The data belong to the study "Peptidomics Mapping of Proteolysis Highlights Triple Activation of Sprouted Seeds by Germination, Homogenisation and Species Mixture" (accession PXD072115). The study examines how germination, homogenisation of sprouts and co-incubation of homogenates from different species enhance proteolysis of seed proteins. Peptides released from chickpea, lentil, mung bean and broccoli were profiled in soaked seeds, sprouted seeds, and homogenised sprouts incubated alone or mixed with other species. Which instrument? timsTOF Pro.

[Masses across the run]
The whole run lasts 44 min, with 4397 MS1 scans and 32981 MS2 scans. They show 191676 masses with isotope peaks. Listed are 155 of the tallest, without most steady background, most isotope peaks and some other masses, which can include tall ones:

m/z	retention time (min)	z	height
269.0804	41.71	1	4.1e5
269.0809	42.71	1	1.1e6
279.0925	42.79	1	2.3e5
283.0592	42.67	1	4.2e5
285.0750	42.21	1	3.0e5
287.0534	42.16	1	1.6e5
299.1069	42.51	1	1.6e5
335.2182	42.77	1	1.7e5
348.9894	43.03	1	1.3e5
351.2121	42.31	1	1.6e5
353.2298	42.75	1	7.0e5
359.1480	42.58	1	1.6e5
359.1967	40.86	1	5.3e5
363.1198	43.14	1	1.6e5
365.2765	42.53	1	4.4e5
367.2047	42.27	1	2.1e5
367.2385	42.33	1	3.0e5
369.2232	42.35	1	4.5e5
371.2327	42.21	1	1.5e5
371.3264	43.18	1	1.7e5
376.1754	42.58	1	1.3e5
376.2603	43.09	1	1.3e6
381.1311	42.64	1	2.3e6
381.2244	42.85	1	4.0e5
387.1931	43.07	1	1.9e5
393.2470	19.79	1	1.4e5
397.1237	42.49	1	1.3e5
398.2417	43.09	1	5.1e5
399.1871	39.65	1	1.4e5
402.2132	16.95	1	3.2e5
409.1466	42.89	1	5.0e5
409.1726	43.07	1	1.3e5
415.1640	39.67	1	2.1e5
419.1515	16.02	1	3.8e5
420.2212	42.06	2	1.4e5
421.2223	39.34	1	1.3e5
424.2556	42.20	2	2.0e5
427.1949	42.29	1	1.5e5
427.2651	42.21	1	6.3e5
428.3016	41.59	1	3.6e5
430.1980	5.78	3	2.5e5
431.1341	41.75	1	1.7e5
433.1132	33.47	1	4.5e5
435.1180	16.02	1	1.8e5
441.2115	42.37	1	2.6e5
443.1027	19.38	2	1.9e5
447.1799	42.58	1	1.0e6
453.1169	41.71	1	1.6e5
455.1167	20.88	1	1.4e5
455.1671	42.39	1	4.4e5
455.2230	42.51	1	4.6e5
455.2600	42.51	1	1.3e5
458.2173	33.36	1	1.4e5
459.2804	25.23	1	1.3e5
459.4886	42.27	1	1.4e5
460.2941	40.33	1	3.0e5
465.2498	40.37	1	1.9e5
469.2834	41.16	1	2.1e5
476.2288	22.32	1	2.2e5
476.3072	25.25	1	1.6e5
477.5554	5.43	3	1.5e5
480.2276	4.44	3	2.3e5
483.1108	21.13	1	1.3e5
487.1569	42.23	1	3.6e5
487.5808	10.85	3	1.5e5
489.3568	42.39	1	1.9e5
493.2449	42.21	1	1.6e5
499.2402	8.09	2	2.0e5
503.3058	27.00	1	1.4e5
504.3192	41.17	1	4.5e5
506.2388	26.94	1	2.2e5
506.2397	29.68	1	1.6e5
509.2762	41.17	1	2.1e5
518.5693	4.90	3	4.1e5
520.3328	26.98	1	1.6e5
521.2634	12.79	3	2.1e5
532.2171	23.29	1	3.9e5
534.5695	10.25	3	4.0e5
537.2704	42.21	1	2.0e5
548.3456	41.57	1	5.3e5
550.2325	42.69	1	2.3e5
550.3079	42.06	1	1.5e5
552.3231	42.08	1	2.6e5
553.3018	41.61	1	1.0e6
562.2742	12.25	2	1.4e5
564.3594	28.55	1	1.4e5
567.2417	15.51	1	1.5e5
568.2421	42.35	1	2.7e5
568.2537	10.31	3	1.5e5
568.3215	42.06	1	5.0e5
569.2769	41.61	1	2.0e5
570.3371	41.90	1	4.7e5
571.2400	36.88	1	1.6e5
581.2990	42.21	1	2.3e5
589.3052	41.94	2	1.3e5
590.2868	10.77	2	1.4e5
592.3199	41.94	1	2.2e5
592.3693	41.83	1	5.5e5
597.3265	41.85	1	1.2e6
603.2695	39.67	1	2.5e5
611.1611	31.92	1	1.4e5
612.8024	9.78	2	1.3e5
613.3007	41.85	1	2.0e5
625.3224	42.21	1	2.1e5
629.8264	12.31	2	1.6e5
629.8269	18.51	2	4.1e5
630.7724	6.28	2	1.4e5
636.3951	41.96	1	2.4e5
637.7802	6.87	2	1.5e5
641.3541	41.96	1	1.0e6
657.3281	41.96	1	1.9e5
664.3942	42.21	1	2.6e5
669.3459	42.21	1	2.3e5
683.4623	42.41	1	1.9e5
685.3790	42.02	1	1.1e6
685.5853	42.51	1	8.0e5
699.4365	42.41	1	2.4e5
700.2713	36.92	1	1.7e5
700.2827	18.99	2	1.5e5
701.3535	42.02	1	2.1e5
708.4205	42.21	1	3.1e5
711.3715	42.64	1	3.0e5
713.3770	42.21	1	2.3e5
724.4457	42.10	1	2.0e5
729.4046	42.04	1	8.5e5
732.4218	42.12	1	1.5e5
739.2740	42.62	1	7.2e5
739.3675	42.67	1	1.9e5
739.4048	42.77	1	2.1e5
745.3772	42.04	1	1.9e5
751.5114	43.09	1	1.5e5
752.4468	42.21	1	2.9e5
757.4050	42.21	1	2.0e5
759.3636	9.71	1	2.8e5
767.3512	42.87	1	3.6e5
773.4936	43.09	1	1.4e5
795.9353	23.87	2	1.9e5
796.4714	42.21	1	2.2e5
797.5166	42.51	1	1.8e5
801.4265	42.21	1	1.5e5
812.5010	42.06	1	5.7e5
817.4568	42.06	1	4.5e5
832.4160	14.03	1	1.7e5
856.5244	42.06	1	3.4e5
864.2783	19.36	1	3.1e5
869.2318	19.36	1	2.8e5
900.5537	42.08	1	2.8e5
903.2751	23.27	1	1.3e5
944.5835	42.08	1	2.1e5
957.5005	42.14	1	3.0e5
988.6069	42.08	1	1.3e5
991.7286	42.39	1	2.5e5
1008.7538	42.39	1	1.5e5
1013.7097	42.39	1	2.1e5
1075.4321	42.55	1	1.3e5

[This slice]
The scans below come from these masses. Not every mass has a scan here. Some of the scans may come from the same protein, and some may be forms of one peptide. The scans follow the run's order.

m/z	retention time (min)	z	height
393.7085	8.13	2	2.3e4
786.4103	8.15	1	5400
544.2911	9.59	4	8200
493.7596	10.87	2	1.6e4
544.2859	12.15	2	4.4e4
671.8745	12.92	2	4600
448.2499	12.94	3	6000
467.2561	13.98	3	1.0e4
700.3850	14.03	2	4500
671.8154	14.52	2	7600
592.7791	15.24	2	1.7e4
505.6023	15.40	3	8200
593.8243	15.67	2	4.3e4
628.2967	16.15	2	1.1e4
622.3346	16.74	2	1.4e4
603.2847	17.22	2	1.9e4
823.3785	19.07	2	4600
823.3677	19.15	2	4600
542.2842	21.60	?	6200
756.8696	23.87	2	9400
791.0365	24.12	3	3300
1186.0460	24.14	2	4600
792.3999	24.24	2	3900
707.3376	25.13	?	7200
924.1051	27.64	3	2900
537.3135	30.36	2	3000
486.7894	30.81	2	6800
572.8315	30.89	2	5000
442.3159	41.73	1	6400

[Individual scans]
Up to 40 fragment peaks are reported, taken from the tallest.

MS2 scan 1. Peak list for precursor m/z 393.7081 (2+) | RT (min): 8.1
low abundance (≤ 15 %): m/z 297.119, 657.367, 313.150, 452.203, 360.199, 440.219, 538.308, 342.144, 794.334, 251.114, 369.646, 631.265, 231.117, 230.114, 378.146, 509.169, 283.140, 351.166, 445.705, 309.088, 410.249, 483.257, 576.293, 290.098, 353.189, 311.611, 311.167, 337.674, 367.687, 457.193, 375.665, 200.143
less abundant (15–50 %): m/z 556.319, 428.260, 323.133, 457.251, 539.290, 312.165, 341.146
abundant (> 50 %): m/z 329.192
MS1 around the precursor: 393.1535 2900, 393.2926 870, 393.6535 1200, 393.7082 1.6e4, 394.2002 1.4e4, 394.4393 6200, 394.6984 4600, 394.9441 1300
Peak annotations:
mz,ion
329.192,y3
428.260,y4
556.319,y5
657.367,y6
312.165,y3-NH3
410.249,y4-H2O
539.290,y5-NH3
341.146,b3-H2O
440.219,b4-H2O
230.114,int(TQ)
Peptide matches: {"ETQVPGR": 0.99}
Source protein: Late embryogenesis abundant protein D-34-like (LOC101515330, A0A1S2XYX3)

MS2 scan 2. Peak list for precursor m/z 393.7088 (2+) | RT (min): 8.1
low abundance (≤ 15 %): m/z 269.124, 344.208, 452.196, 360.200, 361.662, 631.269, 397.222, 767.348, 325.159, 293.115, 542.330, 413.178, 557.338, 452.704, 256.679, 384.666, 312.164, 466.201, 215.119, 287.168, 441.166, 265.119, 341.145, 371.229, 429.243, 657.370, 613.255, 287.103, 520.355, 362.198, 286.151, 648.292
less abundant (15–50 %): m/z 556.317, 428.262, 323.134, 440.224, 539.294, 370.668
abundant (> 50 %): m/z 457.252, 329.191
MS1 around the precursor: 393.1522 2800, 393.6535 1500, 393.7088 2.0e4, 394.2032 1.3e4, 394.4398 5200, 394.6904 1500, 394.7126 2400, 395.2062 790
The same precursor as scan 1 and at about the same time. Recurring here: scan 1's y3, y4, y5 and y6.
Peak annotations:
mz,ion
329.191,y3
428.262,y4
556.317,y5
657.370,y6
312.164,y3-NH3
539.294,y5-NH3
341.145,b3-H2O
Peptide matches: {"ETQVPGR": 0.99}
Source protein: Late embryogenesis abundant protein D-34-like (LOC101515330, A0A1S2XYX3)

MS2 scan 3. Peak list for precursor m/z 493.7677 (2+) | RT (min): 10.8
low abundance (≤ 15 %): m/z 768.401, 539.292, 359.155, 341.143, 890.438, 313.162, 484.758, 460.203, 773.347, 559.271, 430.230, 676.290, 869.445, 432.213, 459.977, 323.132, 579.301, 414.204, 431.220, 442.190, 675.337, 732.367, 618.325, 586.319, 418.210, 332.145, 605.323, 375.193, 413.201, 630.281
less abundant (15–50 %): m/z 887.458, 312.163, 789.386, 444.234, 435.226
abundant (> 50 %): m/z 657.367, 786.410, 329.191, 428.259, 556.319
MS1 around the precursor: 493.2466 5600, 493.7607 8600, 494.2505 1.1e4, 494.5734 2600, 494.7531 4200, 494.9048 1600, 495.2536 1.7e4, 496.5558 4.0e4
Relative to scan 2, the neutral mass is about 200.12 Da heavier. Recurring here: that scan's y3, y4, y5 and y6.
Peak annotations:
mz,ion
329.191,y3
428.259,y4
556.319,y5
657.367,y6
786.410,y7
887.458,y8
444.234,y8²⁺
559.271,b5
312.163,y3-NH3
539.292,y5-NH3
768.401,y7-H2O
869.445,y8-H2O
435.226,y8-H2O²⁺
413.201,b4-H2O
484.758,p-H2O²⁺
332.145,int(TET)
341.143,int(ETQ-H2O)
359.155,int(ETQ)
460.203,int(TETQ)
Peptide matches: {"VTETQVPGR": 0.99}
Source protein: Late embryogenesis abundant protein D-34-like (LOC101515330, A0A1S2XYX3)

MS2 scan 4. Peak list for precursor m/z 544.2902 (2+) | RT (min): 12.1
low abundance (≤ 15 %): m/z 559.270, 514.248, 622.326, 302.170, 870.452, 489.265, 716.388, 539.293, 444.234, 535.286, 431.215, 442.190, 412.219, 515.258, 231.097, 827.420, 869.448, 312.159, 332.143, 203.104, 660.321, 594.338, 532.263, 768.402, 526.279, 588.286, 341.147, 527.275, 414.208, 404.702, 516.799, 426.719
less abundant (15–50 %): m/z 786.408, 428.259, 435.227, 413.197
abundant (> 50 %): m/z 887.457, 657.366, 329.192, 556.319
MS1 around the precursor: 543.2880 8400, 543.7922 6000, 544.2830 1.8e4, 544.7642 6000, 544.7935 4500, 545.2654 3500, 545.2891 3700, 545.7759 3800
Relative to scan 3, the neutral mass is about 101.05 Da heavier. Recurring here: that scan's y3, y4, y5, y6, y7, y8 and y8²⁺. Moved by the same mass: that scan's b5 to 660.321 (b6 here).
Peak annotations:
mz,ion
329.192,y3
428.259,y4
556.319,y5
657.366,y6
786.408,y7
887.457,y8
444.234,y8²⁺
302.170,b3
431.215,b4
532.263,b5
660.321,b6
539.293,y5-NH3
768.402,y7-H2O
869.448,y8-H2O
435.227,y8-H2O²⁺
413.197,b4-H2O
514.248,b5-H2O
535.286,p-H2O²⁺
203.104,int(TE-CO)
231.097,int(TE)
332.143,int(TET)
Peptide matches: {"TVTETQVPGR": 0.99}
Source protein: Late embryogenesis abundant protein D-34-like (LOC101515330, A0A1S2XYX3)

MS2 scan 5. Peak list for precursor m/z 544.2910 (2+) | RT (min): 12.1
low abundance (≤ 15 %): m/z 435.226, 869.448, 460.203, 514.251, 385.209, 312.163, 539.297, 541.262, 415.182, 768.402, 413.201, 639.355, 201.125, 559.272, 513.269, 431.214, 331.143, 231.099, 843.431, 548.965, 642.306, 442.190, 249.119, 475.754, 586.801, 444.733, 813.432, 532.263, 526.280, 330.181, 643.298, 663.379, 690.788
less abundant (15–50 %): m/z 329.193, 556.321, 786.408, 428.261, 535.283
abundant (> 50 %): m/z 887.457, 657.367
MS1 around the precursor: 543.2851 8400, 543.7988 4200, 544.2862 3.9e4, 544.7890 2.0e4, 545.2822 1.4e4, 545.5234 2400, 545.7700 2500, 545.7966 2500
Same precursor as scan 4 and at about the same time. Shared peaks include that scan's b4, b5, y3, y4, y5, y6, y7 and y8.
Peak annotations:
mz,ion
329.193,y3
428.261,y4
556.321,y5
657.367,y6
786.408,y7
887.457,y8
201.125,b2
431.214,b4
532.263,b5
312.163,y3-NH3
539.297,y5-NH3
639.355,y6-H2O
768.402,y7-H2O
869.448,y8-H2O
435.226,y8-H2O²⁺
413.201,b4-H2O
514.251,b5-H2O
642.306,b6-H2O
643.298,b6-NH3
535.283,p-H2O²⁺
231.099,int(TE)
460.203,int(TETQ)
Peptide matches: {"TVTETQVPGR": 0.99}
Source protein: Late embryogenesis abundant protein D-34-like (LOC101515330, A0A1S2XYX3)

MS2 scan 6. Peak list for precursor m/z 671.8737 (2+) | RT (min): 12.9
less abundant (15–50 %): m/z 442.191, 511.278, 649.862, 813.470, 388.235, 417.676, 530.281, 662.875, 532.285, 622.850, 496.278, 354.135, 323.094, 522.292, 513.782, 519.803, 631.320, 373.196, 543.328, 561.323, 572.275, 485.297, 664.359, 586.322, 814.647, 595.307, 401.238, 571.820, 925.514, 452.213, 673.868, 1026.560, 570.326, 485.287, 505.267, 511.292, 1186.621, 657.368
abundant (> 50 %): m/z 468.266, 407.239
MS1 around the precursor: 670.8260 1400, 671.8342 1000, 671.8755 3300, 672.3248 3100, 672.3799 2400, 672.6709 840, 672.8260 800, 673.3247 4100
Peak annotations:
mz,ion
388.235,y3
485.297,y4
813.470,y7
407.239,y7²⁺
522.292,y9²⁺
571.820,y10²⁺
401.238,b4
530.281,b5
631.320,b6
468.266,y4-NH3
662.875,p-H2O²⁺
Peptide matches: {"VTVTETQVPGRR": 0.99}
Source protein: Late embryogenesis abundant protein D-34-like (LOC101515330, A0A1S2XYX3)

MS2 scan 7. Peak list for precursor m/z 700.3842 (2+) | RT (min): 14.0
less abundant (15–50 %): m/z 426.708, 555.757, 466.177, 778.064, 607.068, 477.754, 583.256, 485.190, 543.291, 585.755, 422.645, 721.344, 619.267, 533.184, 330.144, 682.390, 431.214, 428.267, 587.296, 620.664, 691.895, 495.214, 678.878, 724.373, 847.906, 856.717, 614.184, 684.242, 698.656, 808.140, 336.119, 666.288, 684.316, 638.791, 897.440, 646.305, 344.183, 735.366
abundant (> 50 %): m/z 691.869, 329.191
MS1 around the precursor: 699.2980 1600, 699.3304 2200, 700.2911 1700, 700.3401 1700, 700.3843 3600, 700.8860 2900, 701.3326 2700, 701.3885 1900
Peak annotations: none made
Peptide matches: not identified

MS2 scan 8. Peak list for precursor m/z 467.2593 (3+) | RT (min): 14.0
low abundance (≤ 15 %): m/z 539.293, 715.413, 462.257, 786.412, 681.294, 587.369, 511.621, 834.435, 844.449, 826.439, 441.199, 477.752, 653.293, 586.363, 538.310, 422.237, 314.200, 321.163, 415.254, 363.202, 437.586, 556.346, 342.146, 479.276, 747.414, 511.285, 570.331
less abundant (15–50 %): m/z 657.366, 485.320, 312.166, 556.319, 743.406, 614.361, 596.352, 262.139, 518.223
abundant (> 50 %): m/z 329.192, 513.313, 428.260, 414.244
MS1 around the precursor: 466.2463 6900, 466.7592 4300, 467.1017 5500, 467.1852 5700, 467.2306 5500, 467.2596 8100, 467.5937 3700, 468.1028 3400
Compared with scan 5, the neutral mass is about 312.19 Da heavier. Recurring here: that scan's y3, y4, y5, y6 and y7. Moved by the same mass: that scan's b2 to 513.313 (b5 here), b4 to 743.406 (b7 here), b5 to 844.449 (b8 here).
Peak annotations:
mz,ion
329.192,y3
428.260,y4
556.319,y5
657.366,y6
786.412,y7
414.244,b4
513.313,b5
614.361,b6
743.406,b7
844.449,b8
312.166,y3-NH3
539.293,y5-NH3
596.352,b6-H2O
363.202,b7-H2O²⁺
826.439,b8-H2O
477.752,b9-H2O²⁺
485.320,a5
586.363,a6
715.413,a7
Peptide matches: {"RGVTVTETQVPGR": 0.99}
Source protein: Late embryogenesis abundant protein D-34-like (LOC101515330, A0A1S2XYX3)

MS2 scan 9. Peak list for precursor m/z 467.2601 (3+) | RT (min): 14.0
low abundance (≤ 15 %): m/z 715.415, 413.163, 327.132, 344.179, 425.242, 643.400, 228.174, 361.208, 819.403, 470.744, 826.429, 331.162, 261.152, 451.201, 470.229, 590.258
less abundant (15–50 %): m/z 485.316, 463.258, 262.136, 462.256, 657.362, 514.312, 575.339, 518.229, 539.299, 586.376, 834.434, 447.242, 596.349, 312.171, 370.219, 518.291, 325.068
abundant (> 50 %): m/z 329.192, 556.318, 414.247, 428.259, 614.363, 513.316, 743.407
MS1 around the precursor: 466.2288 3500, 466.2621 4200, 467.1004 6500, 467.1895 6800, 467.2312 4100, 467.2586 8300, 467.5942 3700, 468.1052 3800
The same precursor as scan 8 and at about the same time. Shared peaks include that scan's b4, b5, b6, b7, y3, y4, y5 and y6.
Peak annotations:
mz,ion
329.192,y3
428.259,y4
556.318,y5
657.362,y6
414.247,b4
513.316,b5
614.363,b6
743.407,b7
312.171,y3-NH3
539.299,y5-NH3
596.349,b6-H2O
826.429,b8-H2O
485.316,a5
Peptide matches: {"RGVTVTETQVPGR": 0.99}
Source protein: Late embryogenesis abundant protein D-34-like (LOC101515330, A0A1S2XYX3)

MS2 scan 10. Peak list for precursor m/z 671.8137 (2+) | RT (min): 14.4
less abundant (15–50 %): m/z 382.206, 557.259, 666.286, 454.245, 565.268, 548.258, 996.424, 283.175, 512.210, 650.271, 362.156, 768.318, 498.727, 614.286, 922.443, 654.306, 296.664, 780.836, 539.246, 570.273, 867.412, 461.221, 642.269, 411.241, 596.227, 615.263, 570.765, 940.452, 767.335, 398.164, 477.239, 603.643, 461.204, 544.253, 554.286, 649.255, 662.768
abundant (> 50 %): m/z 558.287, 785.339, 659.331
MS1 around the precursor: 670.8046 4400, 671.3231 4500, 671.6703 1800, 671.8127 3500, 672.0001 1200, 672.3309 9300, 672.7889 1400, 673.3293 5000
Peak annotations:
mz,ion
558.287,y7
659.331,y8
512.210,b5
785.339,b8
996.424,b11
596.227,b6-NH3
666.286,b7-H2O
767.335,b8-H2O
768.318,b8-NH3
382.206,int(PGGVA)
398.164,int(NPDA)
Peptide matches: {"NNPDATATPGGVAAS": 0.90}
Source protein: Late embryogenesis abundant protein D-34-like (LOC101515330, A0A1S2XYX3)

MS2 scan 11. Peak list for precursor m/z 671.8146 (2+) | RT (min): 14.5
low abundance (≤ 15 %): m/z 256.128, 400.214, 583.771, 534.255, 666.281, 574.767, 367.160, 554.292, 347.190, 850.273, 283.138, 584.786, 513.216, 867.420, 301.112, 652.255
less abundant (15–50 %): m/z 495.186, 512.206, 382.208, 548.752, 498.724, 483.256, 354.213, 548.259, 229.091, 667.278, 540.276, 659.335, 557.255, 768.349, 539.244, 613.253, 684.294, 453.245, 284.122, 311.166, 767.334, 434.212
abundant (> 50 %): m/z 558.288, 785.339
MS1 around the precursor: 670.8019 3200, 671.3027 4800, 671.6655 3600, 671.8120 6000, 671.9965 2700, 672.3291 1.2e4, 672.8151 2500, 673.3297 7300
Same precursor as scan 10 and at about the same time. The peaks in common include scan 10's b5, b8, y7 and y8.
Peak annotations:
mz,ion
347.190,y4
558.288,y7
659.335,y8
229.091,b2
512.206,b5
613.253,b6
684.294,b7
785.339,b8
540.276,y7-H2O
495.186,b5-NH3
666.281,b7-H2O
767.334,b8-H2O
256.128,int(TPG)
284.122,int(PDA)
382.208,int(PGGVA)
453.245,int(PGGVAA)
557.255,int(PDATAT)
Peptide matches: {"NNPDATATPGGVAAS": 0.90}
Source protein: Late embryogenesis abundant protein D-34-like (LOC101515330, A0A1S2XYX3)

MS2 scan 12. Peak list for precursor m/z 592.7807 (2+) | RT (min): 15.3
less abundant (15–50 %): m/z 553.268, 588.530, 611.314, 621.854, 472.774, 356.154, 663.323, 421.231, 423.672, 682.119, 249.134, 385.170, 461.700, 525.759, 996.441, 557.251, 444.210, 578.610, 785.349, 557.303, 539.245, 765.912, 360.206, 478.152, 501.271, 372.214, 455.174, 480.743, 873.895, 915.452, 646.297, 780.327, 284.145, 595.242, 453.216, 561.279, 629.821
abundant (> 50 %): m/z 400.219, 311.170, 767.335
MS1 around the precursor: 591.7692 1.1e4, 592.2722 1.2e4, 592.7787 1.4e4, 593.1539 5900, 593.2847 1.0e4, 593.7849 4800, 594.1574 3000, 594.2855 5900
Against scan 10, the neutral mass is about 158.07 Da lighter. The peaks in common include scan 10's b8 and b11. Shifted by that mass: scan 10's y7 to 400.219 (y5 here), y8 to 501.271 (y6 here).
Peak annotations:
mz,ion
400.219,y5
501.271,y6
785.349,b8
996.441,b11
595.242,b6-H2O
767.335,b8-H2O
Peptide matches: {"NNPDATATPGGVA": 0.90}
Source protein: Late embryogenesis abundant protein D-34-like (LOC101515330, A0A1S2XYX3)

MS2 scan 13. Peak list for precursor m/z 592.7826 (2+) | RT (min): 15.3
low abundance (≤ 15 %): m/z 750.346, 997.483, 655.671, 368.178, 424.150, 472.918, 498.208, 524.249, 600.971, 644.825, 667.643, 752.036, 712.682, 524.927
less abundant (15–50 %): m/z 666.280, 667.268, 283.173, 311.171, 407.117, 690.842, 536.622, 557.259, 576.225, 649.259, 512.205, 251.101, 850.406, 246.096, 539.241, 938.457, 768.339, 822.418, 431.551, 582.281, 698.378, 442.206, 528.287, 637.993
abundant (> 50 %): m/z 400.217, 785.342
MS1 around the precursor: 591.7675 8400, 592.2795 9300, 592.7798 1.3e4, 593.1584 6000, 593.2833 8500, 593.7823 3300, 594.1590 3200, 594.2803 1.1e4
Against scan 10, this peptide measures about 158.06 Da lighter. Shared peaks include that scan's b5 and b8. Moved by the same mass: scan 10's y7 to 400.217 (y5 here).
Peak annotations:
mz,ion
400.217,y5
512.205,b5
785.342,b8
938.457,y11-H2O
424.150,b4-NH3
666.280,b7-H2O
667.268,b7-NH3
311.171,int(PGGV)
557.259,int(PDATAT)
Peptide matches: {"NNPDATATPGGVA": 0.60}
Source protein: Late embryogenesis abundant protein D-34-like (LOC101515330, A0A1S2XYX3), if the peptide is right

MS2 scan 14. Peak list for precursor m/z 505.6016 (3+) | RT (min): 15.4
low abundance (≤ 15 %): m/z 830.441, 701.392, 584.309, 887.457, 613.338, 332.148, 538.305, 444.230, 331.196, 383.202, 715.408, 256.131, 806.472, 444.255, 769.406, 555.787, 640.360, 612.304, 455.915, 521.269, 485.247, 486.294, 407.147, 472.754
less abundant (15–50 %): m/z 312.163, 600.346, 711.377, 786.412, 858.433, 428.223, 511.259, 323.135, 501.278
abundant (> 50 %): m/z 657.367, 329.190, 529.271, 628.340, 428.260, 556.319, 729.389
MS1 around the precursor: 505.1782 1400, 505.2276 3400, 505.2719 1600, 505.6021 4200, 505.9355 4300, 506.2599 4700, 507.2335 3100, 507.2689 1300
Against scan 9, this peptide measures about 115.02 Da heavier. The peaks in common include scan 9's y3, y4, y5 and y6. Shifted by that mass: scan 9's b4 to 529.271 (b5 here), b5 to 628.340 (b6 here), b6 to 729.389 (b7 here), b7 to 858.433 (b8 here).
Peak annotations:
mz,ion
329.190,y3
428.260,y4
556.319,y5
657.367,y6
786.412,y7
887.457,y8
444.230,y8²⁺
428.223,b4
529.271,b5
628.340,b6
729.389,b7
858.433,b8
312.163,y3-NH3
485.247,y9-NH3²⁺
613.338,y12-H2O²⁺
511.259,b5-H2O
256.131,b5-H2O²⁺
711.377,b7-H2O
501.278,a5
600.346,a6
701.392,a7
Peptide matches: {"DRGVTVTETQVPGR": 0.99}
Source protein: Late embryogenesis abundant protein D-34-like (LOC101515330, A0A1S2XYX3)

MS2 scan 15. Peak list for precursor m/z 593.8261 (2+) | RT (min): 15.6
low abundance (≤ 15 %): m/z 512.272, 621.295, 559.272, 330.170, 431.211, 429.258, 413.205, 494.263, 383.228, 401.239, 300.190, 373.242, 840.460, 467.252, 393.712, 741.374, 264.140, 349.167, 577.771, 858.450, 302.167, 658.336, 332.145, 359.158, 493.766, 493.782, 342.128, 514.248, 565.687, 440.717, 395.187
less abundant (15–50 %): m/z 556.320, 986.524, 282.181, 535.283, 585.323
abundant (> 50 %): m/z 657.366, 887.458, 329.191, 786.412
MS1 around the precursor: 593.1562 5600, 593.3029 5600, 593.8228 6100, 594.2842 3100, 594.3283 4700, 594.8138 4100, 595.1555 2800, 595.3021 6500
Compared with scan 5, this peptide measures about 99.07 Da heavier. Shared peaks include scan 5's y3, y5, y6, y7 and y8. Shifted by that mass: that scan's b2 to 300.190 (b3 here).
Peak annotations:
mz,ion
329.191,y3
556.320,y5
657.366,y6
786.412,y7
393.712,y7²⁺
887.458,y8
986.524,y9
493.766,y9²⁺
300.190,b3
401.239,b4
858.450,b8
535.283,y10-H2O²⁺
282.181,b3-H2O
383.228,b4-H2O
512.272,b5-H2O
741.374,b7-H2O
373.242,a4
332.145,int(TET)
359.158,int(ETQ)
431.211,int(TVTE)
Peptide matches: {"VTVTETQVPGR": 0.99}
Source protein: Late embryogenesis abundant protein D-34-like (LOC101515330, A0A1S2XYX3)

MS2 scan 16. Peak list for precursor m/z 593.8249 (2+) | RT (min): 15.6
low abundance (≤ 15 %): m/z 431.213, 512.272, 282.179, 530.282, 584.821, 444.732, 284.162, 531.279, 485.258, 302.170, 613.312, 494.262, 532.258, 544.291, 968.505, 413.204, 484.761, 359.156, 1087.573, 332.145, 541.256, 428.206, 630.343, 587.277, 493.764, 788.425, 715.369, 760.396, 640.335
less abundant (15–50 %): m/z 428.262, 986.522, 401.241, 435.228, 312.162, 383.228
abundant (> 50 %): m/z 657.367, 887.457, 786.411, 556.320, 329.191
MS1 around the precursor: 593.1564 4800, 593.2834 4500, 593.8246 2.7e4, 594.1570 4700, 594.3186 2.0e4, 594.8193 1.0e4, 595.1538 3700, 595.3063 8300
The same precursor as scan 15 and at about the same time. The peaks in common include scan 15's b4, y3, y5, y6, y7, y8, y9 and y9²⁺.
Peak annotations:
mz,ion
329.191,y3
428.262,y4
556.320,y5
657.367,y6
786.411,y7
887.457,y8
986.522,y9
493.764,y9²⁺
1087.573,y10
544.291,y10²⁺
401.241,b4
530.282,b5
640.335,y6-NH3
435.228,y8-H2O²⁺
484.761,y9-H2O²⁺
485.258,y9-NH3²⁺
282.179,b3-H2O
383.228,b4-H2O
512.272,b5-H2O
584.821,p-H2O²⁺
284.162,int(TVT-H2O)
302.170,int(TVT)
332.145,int(TET)
359.156,int(ETQ)
431.213,int(TVTE)
Peptide matches: {"VTVTETQVPGR": 0.99}
Source protein: Late embryogenesis abundant protein D-34-like (LOC101515330, A0A1S2XYX3)

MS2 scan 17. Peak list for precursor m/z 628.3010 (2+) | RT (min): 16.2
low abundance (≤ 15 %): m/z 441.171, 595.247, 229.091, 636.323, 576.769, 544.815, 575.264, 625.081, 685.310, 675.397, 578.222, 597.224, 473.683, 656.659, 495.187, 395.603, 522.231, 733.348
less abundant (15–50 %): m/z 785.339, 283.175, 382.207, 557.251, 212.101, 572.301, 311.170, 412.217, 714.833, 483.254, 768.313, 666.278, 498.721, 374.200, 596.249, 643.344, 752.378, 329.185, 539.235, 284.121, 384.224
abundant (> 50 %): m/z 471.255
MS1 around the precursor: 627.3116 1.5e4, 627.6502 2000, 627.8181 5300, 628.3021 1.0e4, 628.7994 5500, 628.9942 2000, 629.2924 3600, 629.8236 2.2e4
Against scan 12, this peptide measures about 71.04 Da heavier. Shared peaks include that scan's b8. Moved by the same mass: that scan's y5 to 471.255 (y6 here), y6 to 572.301 (y7 here).
Peak annotations:
mz,ion
374.200,y5
471.255,y6
572.301,y7
643.344,y8
229.091,b2
441.171,b4
785.339,b8
495.187,b5-NH3
595.247,b6-H2O
666.278,b7-H2O
768.313,b8-NH3
212.101,int(PGG)
284.121,int(PDA)
311.170,int(PGGV)
382.207,int(PGGVA)
557.251,int(PDATAT)
Peptide matches: {"NNPDATATPGGVAA": 0.90}
Source protein: Late embryogenesis abundant protein D-34-like (LOC101515330, A0A1S2XYX3)

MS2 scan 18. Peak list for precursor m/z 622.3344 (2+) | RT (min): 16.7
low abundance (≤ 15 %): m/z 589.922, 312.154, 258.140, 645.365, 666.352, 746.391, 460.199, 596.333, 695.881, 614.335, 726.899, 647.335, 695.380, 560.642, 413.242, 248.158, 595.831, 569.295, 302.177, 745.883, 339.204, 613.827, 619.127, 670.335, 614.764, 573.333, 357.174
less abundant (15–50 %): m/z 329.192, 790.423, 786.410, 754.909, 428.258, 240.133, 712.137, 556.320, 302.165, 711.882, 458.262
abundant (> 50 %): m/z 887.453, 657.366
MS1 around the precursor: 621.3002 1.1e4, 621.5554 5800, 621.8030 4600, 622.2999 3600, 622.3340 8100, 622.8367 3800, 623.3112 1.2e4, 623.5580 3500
Against scan 15, the neutral mass is about 57.02 Da heavier. Shared peaks include scan 15's y3, y5, y6, y7 and y8. Shifted by that mass: scan 15's b4 to 458.262 (b5 here).
Peak annotations:
mz,ion
329.192,y3
428.258,y4
556.320,y5
657.366,y6
786.410,y7
887.453,y8
258.140,b3
458.262,b5
240.133,b3-H2O
339.204,b4-H2O
569.295,b6-H2O
670.335,b7-H2O
613.827,p-NH3²⁺
460.199,int(TETQ)
Peptide matches: {"GVTVTETQVPGR": 0.99}
Source protein: Late embryogenesis abundant protein D-34-like (LOC101515330, A0A1S2XYX3)

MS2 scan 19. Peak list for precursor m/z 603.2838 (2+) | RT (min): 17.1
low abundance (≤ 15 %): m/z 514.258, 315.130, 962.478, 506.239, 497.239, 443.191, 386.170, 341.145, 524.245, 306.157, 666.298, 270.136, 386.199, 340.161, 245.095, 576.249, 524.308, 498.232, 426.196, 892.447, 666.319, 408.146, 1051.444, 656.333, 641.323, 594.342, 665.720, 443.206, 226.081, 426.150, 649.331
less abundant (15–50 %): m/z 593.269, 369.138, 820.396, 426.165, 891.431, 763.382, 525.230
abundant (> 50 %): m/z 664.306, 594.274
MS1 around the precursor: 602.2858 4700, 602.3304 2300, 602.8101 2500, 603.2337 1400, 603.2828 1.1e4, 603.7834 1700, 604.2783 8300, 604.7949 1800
Peak annotations:
mz,ion
306.157,y2
506.239,y4
593.269,y5
664.306,y6
763.382,y7
820.396,y8
891.431,y9
962.478,y10
315.130,b3
386.170,b4
443.191,b5
576.249,y5-NH3
226.081,b2-H2O
369.138,b4-NH3
426.165,b5-NH3
524.245,b6-H2O
525.230,b6-NH3
594.274,p-H2O²⁺
Peptide matches: {"QDAAGVASAEMR": 0.99}
Source protein: Late embryogenesis abundant protein D-34-like (LOC101515330, A0A1S2XYX3)

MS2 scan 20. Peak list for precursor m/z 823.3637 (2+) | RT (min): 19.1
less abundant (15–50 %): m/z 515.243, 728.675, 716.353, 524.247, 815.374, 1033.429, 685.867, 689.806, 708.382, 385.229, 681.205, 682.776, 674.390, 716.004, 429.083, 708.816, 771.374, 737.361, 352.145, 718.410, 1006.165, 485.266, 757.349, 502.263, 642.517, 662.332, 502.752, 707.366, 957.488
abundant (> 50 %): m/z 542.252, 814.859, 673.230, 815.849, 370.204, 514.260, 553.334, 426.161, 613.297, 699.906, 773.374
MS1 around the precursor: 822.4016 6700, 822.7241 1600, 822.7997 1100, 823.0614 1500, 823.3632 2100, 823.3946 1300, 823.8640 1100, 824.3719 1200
Peak annotations: none made
Peptide matches: no confident match

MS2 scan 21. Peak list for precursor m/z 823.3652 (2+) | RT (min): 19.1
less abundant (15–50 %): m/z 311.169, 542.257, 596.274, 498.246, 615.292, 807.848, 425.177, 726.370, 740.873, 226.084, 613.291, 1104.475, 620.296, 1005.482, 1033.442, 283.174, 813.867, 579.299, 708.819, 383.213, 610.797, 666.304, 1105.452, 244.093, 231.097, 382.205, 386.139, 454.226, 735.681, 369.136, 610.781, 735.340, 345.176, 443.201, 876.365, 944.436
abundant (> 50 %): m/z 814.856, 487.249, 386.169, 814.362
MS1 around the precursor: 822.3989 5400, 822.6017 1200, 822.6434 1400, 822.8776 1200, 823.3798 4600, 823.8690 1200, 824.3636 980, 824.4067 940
Relative to scan 19, the neutral mass is about 440.16 Da heavier. Recurring here: scan 19's b4. Moved by the same mass: that scan's y5 to 1033.442 (y9 here), y6 to 1104.475 (y10 here).
Peak annotations:
mz,ion
231.097,y2
615.292,y5
1033.442,y9
1104.475,y10
666.304,y13²⁺
244.093,b2
386.169,b4
542.257,b6
613.291,b7
226.084,b2-H2O
369.136,b4-NH3
425.177,b5-H2O
596.274,b7-NH3
814.362,p-H2O²⁺
814.856,p-NH3²⁺
Peptide matches: {"QDAAGVASAEMRNNPD": 0.80}
Source protein: Late embryogenesis abundant protein D-34-like (LOC101515330, A0A1S2XYX3), if the peptide is right

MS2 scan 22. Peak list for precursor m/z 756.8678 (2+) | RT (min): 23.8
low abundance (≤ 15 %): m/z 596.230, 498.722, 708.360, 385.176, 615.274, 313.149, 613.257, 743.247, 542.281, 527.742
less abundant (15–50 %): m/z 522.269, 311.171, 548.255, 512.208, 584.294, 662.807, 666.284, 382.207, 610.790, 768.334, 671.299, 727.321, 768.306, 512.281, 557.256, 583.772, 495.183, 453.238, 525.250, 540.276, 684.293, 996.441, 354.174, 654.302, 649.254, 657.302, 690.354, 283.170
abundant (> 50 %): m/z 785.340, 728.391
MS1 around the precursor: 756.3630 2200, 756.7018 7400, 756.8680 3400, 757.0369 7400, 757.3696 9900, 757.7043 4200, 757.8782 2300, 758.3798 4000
Compared with scan 11, this peptide measures about 170.11 Da heavier. Recurring here: scan 11's b5, b6, b7 and b8. Moved by the same mass: scan 11's y7 to 728.391 (y9 here).
Peak annotations:
mz,ion
728.391,y9
512.208,b5
613.257,b6
684.293,b7
785.340,b8
996.441,b11
495.183,b5-NH3
596.230,b6-NH3
666.284,b7-H2O
311.171,int(PGGV)
313.149,int(TPGG)
382.207,int(PGGVA)
557.256,int(PDATAT)
Peptide matches: {"NNPDATATPGGVAASVA": 0.90}
Source protein: Late embryogenesis abundant protein D-34-like (LOC101515330, A0A1S2XYX3)

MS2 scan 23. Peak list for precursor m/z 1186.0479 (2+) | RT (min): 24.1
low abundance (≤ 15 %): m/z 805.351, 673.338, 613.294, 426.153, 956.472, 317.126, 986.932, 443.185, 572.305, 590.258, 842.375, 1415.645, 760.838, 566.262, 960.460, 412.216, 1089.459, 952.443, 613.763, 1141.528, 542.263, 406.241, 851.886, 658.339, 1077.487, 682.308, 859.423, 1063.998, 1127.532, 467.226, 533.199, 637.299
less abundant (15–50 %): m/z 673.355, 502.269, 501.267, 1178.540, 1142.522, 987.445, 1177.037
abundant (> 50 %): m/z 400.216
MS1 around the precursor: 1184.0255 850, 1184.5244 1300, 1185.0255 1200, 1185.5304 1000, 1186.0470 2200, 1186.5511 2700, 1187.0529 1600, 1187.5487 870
Peak annotations:
mz,ion
400.216,y5
501.267,y6
572.305,y7
673.355,y8
859.423,y10
956.472,y11
443.185,b5
542.263,b6
613.294,b7
1415.645,b14
1141.528,b24²⁺
682.308,b8-H2O
805.351,b16-H2O²⁺
1177.037,p-H2O²⁺
Peptide matches: {"QDAAGVASAEMRNNPDATATPGGVA": 0.90}
Source protein: Late embryogenesis abundant protein D-34-like (LOC101515330, A0A1S2XYX3)

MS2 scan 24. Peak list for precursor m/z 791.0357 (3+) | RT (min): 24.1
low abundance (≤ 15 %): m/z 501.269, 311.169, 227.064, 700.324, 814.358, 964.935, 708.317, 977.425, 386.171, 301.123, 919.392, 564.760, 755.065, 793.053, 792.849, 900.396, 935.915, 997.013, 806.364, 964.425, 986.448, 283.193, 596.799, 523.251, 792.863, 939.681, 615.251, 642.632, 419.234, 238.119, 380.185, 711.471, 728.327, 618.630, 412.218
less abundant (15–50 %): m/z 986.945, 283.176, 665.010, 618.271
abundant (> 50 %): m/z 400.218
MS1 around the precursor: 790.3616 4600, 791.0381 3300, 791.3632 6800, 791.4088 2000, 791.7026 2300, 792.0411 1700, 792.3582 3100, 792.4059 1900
Peak annotations:
mz,ion
400.218,y5
501.269,y6
386.171,b4
700.324,b8
900.396,b10
708.317,b14²⁺
814.358,b16²⁺
935.915,b19²⁺
986.448,b20²⁺
227.064,b2-NH3
977.425,b20-H2O²⁺
311.169,int(PGGV)
Peptide matches: {"QDAAGVASAEMRNNPDATATPGGVA": 0.90}
Source protein: Late embryogenesis abundant protein D-34-like (LOC101515330, A0A1S2XYX3)

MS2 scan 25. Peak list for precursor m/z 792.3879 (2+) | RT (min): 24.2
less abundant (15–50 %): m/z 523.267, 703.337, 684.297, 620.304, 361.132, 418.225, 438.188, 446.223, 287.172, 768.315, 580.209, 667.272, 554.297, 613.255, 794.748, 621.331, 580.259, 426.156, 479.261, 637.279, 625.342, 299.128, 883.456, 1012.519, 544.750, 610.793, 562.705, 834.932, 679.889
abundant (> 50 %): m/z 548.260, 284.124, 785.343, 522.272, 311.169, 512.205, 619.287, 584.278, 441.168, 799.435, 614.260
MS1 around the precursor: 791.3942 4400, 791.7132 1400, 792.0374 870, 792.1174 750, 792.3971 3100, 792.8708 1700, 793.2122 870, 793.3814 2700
Compared with scan 22, this peptide measures about 71.04 Da heavier. Shared peaks include that scan's b5, b6, b7 and b8. Moved by the same mass: that scan's y9 to 799.435 (y10 here).
Peak annotations:
mz,ion
418.225,y5
799.435,y10
441.168,b4
512.205,b5
613.255,b6
684.297,b7
785.343,b8
667.272,b7-NH3
768.315,b8-NH3
284.124,int(PDA)
311.169,int(PGGV)
Peptide matches: {"NNPDATATPGGVAASVAA": 0.90}
Source protein: Late embryogenesis abundant protein D-34-like (LOC101515330, A0A1S2XYX3)

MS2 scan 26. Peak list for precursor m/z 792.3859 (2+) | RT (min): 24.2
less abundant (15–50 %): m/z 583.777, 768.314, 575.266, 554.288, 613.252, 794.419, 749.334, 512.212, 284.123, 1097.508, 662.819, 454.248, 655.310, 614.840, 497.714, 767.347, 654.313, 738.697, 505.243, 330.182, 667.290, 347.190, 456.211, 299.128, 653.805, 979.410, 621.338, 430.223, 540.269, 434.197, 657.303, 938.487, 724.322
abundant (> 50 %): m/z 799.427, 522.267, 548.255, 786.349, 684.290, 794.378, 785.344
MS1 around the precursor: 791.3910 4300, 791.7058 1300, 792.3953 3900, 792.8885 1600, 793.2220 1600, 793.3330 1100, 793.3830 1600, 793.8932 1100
Same precursor as scan 25 and at about the same time. Recurring here: that scan's b5, b6, b7, b8 and y10.
Peak annotations:
mz,ion
347.190,y4
799.427,y10
512.212,b5
613.252,b6
684.290,b7
785.344,b8
768.314,b8-NH3
979.410,b11-NH3
284.123,int(PDA)
Peptide matches: {"NNPDATATPGGVAASVAA": 0.90}
Source protein: Late embryogenesis abundant protein D-34-like (LOC101515330, A0A1S2XYX3)

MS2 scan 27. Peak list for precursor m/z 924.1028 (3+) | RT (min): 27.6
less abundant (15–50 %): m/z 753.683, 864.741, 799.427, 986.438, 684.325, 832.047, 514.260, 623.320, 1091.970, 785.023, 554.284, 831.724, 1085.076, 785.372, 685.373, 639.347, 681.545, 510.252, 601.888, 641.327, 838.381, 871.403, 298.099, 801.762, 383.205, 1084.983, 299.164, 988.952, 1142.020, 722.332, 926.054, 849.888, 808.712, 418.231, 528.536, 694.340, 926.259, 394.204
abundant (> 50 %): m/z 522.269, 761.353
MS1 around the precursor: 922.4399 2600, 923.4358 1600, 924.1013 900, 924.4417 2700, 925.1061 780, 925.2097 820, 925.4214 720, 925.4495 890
Peak annotations:
mz,ion
418.231,y5
799.427,y10
849.888,b17²⁺
986.438,b20²⁺
298.099,b3-NH3
Peptide matches: {"QDAAGVASAEMRNNPDATATPGGVAASVAA": 0.60}
Source protein: Late embryogenesis abundant protein D-34-like (LOC101515330, A0A1S2XYX3), if the peptide is right

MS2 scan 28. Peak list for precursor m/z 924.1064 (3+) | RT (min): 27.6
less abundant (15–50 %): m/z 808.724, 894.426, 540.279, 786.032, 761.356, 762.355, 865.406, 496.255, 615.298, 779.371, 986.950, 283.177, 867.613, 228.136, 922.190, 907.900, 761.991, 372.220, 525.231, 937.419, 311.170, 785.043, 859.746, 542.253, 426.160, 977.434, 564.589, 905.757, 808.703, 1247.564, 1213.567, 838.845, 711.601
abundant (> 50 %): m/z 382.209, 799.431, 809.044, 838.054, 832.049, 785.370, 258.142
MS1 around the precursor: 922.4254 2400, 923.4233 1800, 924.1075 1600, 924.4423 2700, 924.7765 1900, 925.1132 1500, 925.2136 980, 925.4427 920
Peak annotations:
mz,ion
799.431,y10
542.253,b6
426.160,b5-NH3
525.231,b6-NH3
977.434,b20-H2O²⁺
1247.564,b27-NH3²⁺
Peptide matches: {"QDAAGVASAEMRNNPDATATPGGVAASVAA": 0.60}
Source protein: Late embryogenesis abundant protein D-34-like (LOC101515330, A0A1S2XYX3), if the peptide is right

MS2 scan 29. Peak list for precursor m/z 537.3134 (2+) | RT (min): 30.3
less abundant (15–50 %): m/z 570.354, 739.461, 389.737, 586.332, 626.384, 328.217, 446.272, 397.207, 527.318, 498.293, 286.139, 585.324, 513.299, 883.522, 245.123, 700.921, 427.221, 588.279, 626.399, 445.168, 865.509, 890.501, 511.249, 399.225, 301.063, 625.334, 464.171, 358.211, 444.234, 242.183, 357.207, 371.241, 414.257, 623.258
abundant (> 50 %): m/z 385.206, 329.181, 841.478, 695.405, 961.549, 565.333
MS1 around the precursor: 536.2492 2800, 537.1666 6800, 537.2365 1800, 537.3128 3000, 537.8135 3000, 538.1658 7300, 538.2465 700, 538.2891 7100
Peak annotations:
mz,ion
242.183,b2
527.318,b5
626.384,b6
739.461,b7
883.522,b9
865.509,b9-H2O
Peptide matches: {"IKIGDVLSGAT": 0.90}
Source protein: Late embryogenesis abundant protein D-34-like (LOC101515330, A0A1S2XYX3)

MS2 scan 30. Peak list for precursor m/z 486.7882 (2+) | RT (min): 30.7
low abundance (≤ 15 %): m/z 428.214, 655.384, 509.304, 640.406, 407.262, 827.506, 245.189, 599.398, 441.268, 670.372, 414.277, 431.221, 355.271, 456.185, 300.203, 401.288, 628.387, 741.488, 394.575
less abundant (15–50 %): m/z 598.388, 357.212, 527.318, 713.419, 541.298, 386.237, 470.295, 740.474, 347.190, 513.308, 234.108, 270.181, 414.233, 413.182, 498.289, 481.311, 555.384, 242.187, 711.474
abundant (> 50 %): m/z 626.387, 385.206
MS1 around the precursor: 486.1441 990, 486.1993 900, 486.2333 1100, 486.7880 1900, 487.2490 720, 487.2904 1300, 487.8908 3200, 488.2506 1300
Against scan 29, the neutral mass is about 101.05 Da lighter. Recurring here: scan 29's b2, b5 and b6.
Peak annotations:
mz,ion
234.108,y3
347.190,y4
242.187,b2
355.271,b3
527.318,b5
626.387,b6
509.304,b5-H2O
598.388,a6
357.212,int(VLSG)
385.206,int(IGDV)
414.233,int(KIGD)
Peptide matches: {"IKIGDVLSGA": 0.99}
Source protein: Late embryogenesis abundant protein D-34-like (LOC101515330, A0A1S2XYX3)

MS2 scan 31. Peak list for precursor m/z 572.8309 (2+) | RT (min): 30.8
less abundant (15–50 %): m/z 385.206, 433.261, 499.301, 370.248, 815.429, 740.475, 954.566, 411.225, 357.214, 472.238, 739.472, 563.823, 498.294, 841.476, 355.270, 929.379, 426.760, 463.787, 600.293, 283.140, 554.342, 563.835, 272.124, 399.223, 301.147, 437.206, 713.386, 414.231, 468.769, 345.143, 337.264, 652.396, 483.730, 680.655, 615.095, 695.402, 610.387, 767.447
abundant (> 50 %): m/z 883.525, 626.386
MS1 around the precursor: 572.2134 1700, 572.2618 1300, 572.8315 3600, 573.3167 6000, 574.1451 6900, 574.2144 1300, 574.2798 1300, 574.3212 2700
Relative to scan 29, this peptide measures about 71.04 Da heavier. Shared peaks include that scan's b6, b7 and b9.
Peak annotations:
mz,ion
355.270,b3
626.386,b6
739.472,b7
883.525,b9
954.566,b10
301.147,y4-H2O
337.264,b3-H2O
433.261,b9-H2O²⁺
563.823,p-H2O²⁺
272.124,int(GDV)
357.214,int(VLSG)
385.206,int(IGDV)
Peptide matches: {"IKIGDVLSGATA": 0.85}
Source protein: Late embryogenesis abundant protein D-34-like (LOC101515330, A0A1S2XYX3)

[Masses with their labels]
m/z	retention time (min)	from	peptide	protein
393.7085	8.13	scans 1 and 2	ETQVPGR	Late embryogenesis abundant protein D-34-like (A0A1S2XYX3)
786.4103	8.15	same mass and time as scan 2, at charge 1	ETQVPGR	Late embryogenesis abundant protein D-34-like (A0A1S2XYX3)
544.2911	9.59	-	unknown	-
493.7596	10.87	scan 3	VTETQVPGR	Late embryogenesis abundant protein D-34-like (A0A1S2XYX3)
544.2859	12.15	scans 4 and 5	TVTETQVPGR	Late embryogenesis abundant protein D-34-like (A0A1S2XYX3)
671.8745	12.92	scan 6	VTVTETQVPGRR	Late embryogenesis abundant protein D-34-like (A0A1S2XYX3)
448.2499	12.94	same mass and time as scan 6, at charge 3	VTVTETQVPGRR	Late embryogenesis abundant protein D-34-like (A0A1S2XYX3)
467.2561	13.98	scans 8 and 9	RGVTVTETQVPGR	Late embryogenesis abundant protein D-34-like (A0A1S2XYX3)
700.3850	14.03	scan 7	unknown	-
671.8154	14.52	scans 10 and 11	NNPDATATPGGVAAS	Late embryogenesis abundant protein D-34-like (A0A1S2XYX3)
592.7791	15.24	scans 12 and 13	NNPDATATPGGVA	Late embryogenesis abundant protein D-34-like (A0A1S2XYX3)
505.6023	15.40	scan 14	DRGVTVTETQVPGR	Late embryogenesis abundant protein D-34-like (A0A1S2XYX3)
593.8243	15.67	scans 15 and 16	VTVTETQVPGR	Late embryogenesis abundant protein D-34-like (A0A1S2XYX3)
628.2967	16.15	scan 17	NNPDATATPGGVAA	Late embryogenesis abundant protein D-34-like (A0A1S2XYX3)
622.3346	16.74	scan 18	GVTVTETQVPGR	Late embryogenesis abundant protein D-34-like (A0A1S2XYX3)
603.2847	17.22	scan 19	QDAAGVASAEMR	Late embryogenesis abundant protein D-34-like (A0A1S2XYX3)
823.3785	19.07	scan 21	QDAAGVASAEMRNNPD (uncertain)	Late embryogenesis abundant protein D-34-like (A0A1S2XYX3), if the peptide is right
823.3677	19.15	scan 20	unknown	-
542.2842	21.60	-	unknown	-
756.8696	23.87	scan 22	NNPDATATPGGVAASVA	Late embryogenesis abundant protein D-34-like (A0A1S2XYX3)
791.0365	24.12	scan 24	QDAAGVASAEMRNNPDATATPGGVA	Late embryogenesis abundant protein D-34-like (A0A1S2XYX3)
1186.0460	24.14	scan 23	QDAAGVASAEMRNNPDATATPGGVA	Late embryogenesis abundant protein D-34-like (A0A1S2XYX3)
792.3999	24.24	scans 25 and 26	NNPDATATPGGVAASVAA	Late embryogenesis abundant protein D-34-like (A0A1S2XYX3)
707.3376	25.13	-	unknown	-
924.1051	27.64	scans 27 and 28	QDAAGVASAEMRNNPDATATPGGVAASVAA (uncertain)	Late embryogenesis abundant protein D-34-like (A0A1S2XYX3), if the peptide is right
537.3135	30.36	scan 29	IKIGDVLSGAT	Late embryogenesis abundant protein D-34-like (A0A1S2XYX3)
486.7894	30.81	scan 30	IKIGDVLSGA	Late embryogenesis abundant protein D-34-like (A0A1S2XYX3)
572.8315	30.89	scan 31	IKIGDVLSGATA	Late embryogenesis abundant protein D-34-like (A0A1S2XYX3)
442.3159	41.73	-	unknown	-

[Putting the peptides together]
- Scans 1, 2, 3, 4, 5, 6, 8, 9, 10, 11, 12, 14, 15, 16, 17, 18, 19, 22, 23, 24, 25, 26, 29, 30 and 31: 18 peptides of Late embryogenesis abundant protein D-34-like (LOC101515330, A0A1S2XYX3). These scans cover residues 85-99, 197-208 and 219-248 of its 260 residues. Scans 13, 21, 27 and 28 may belong here too.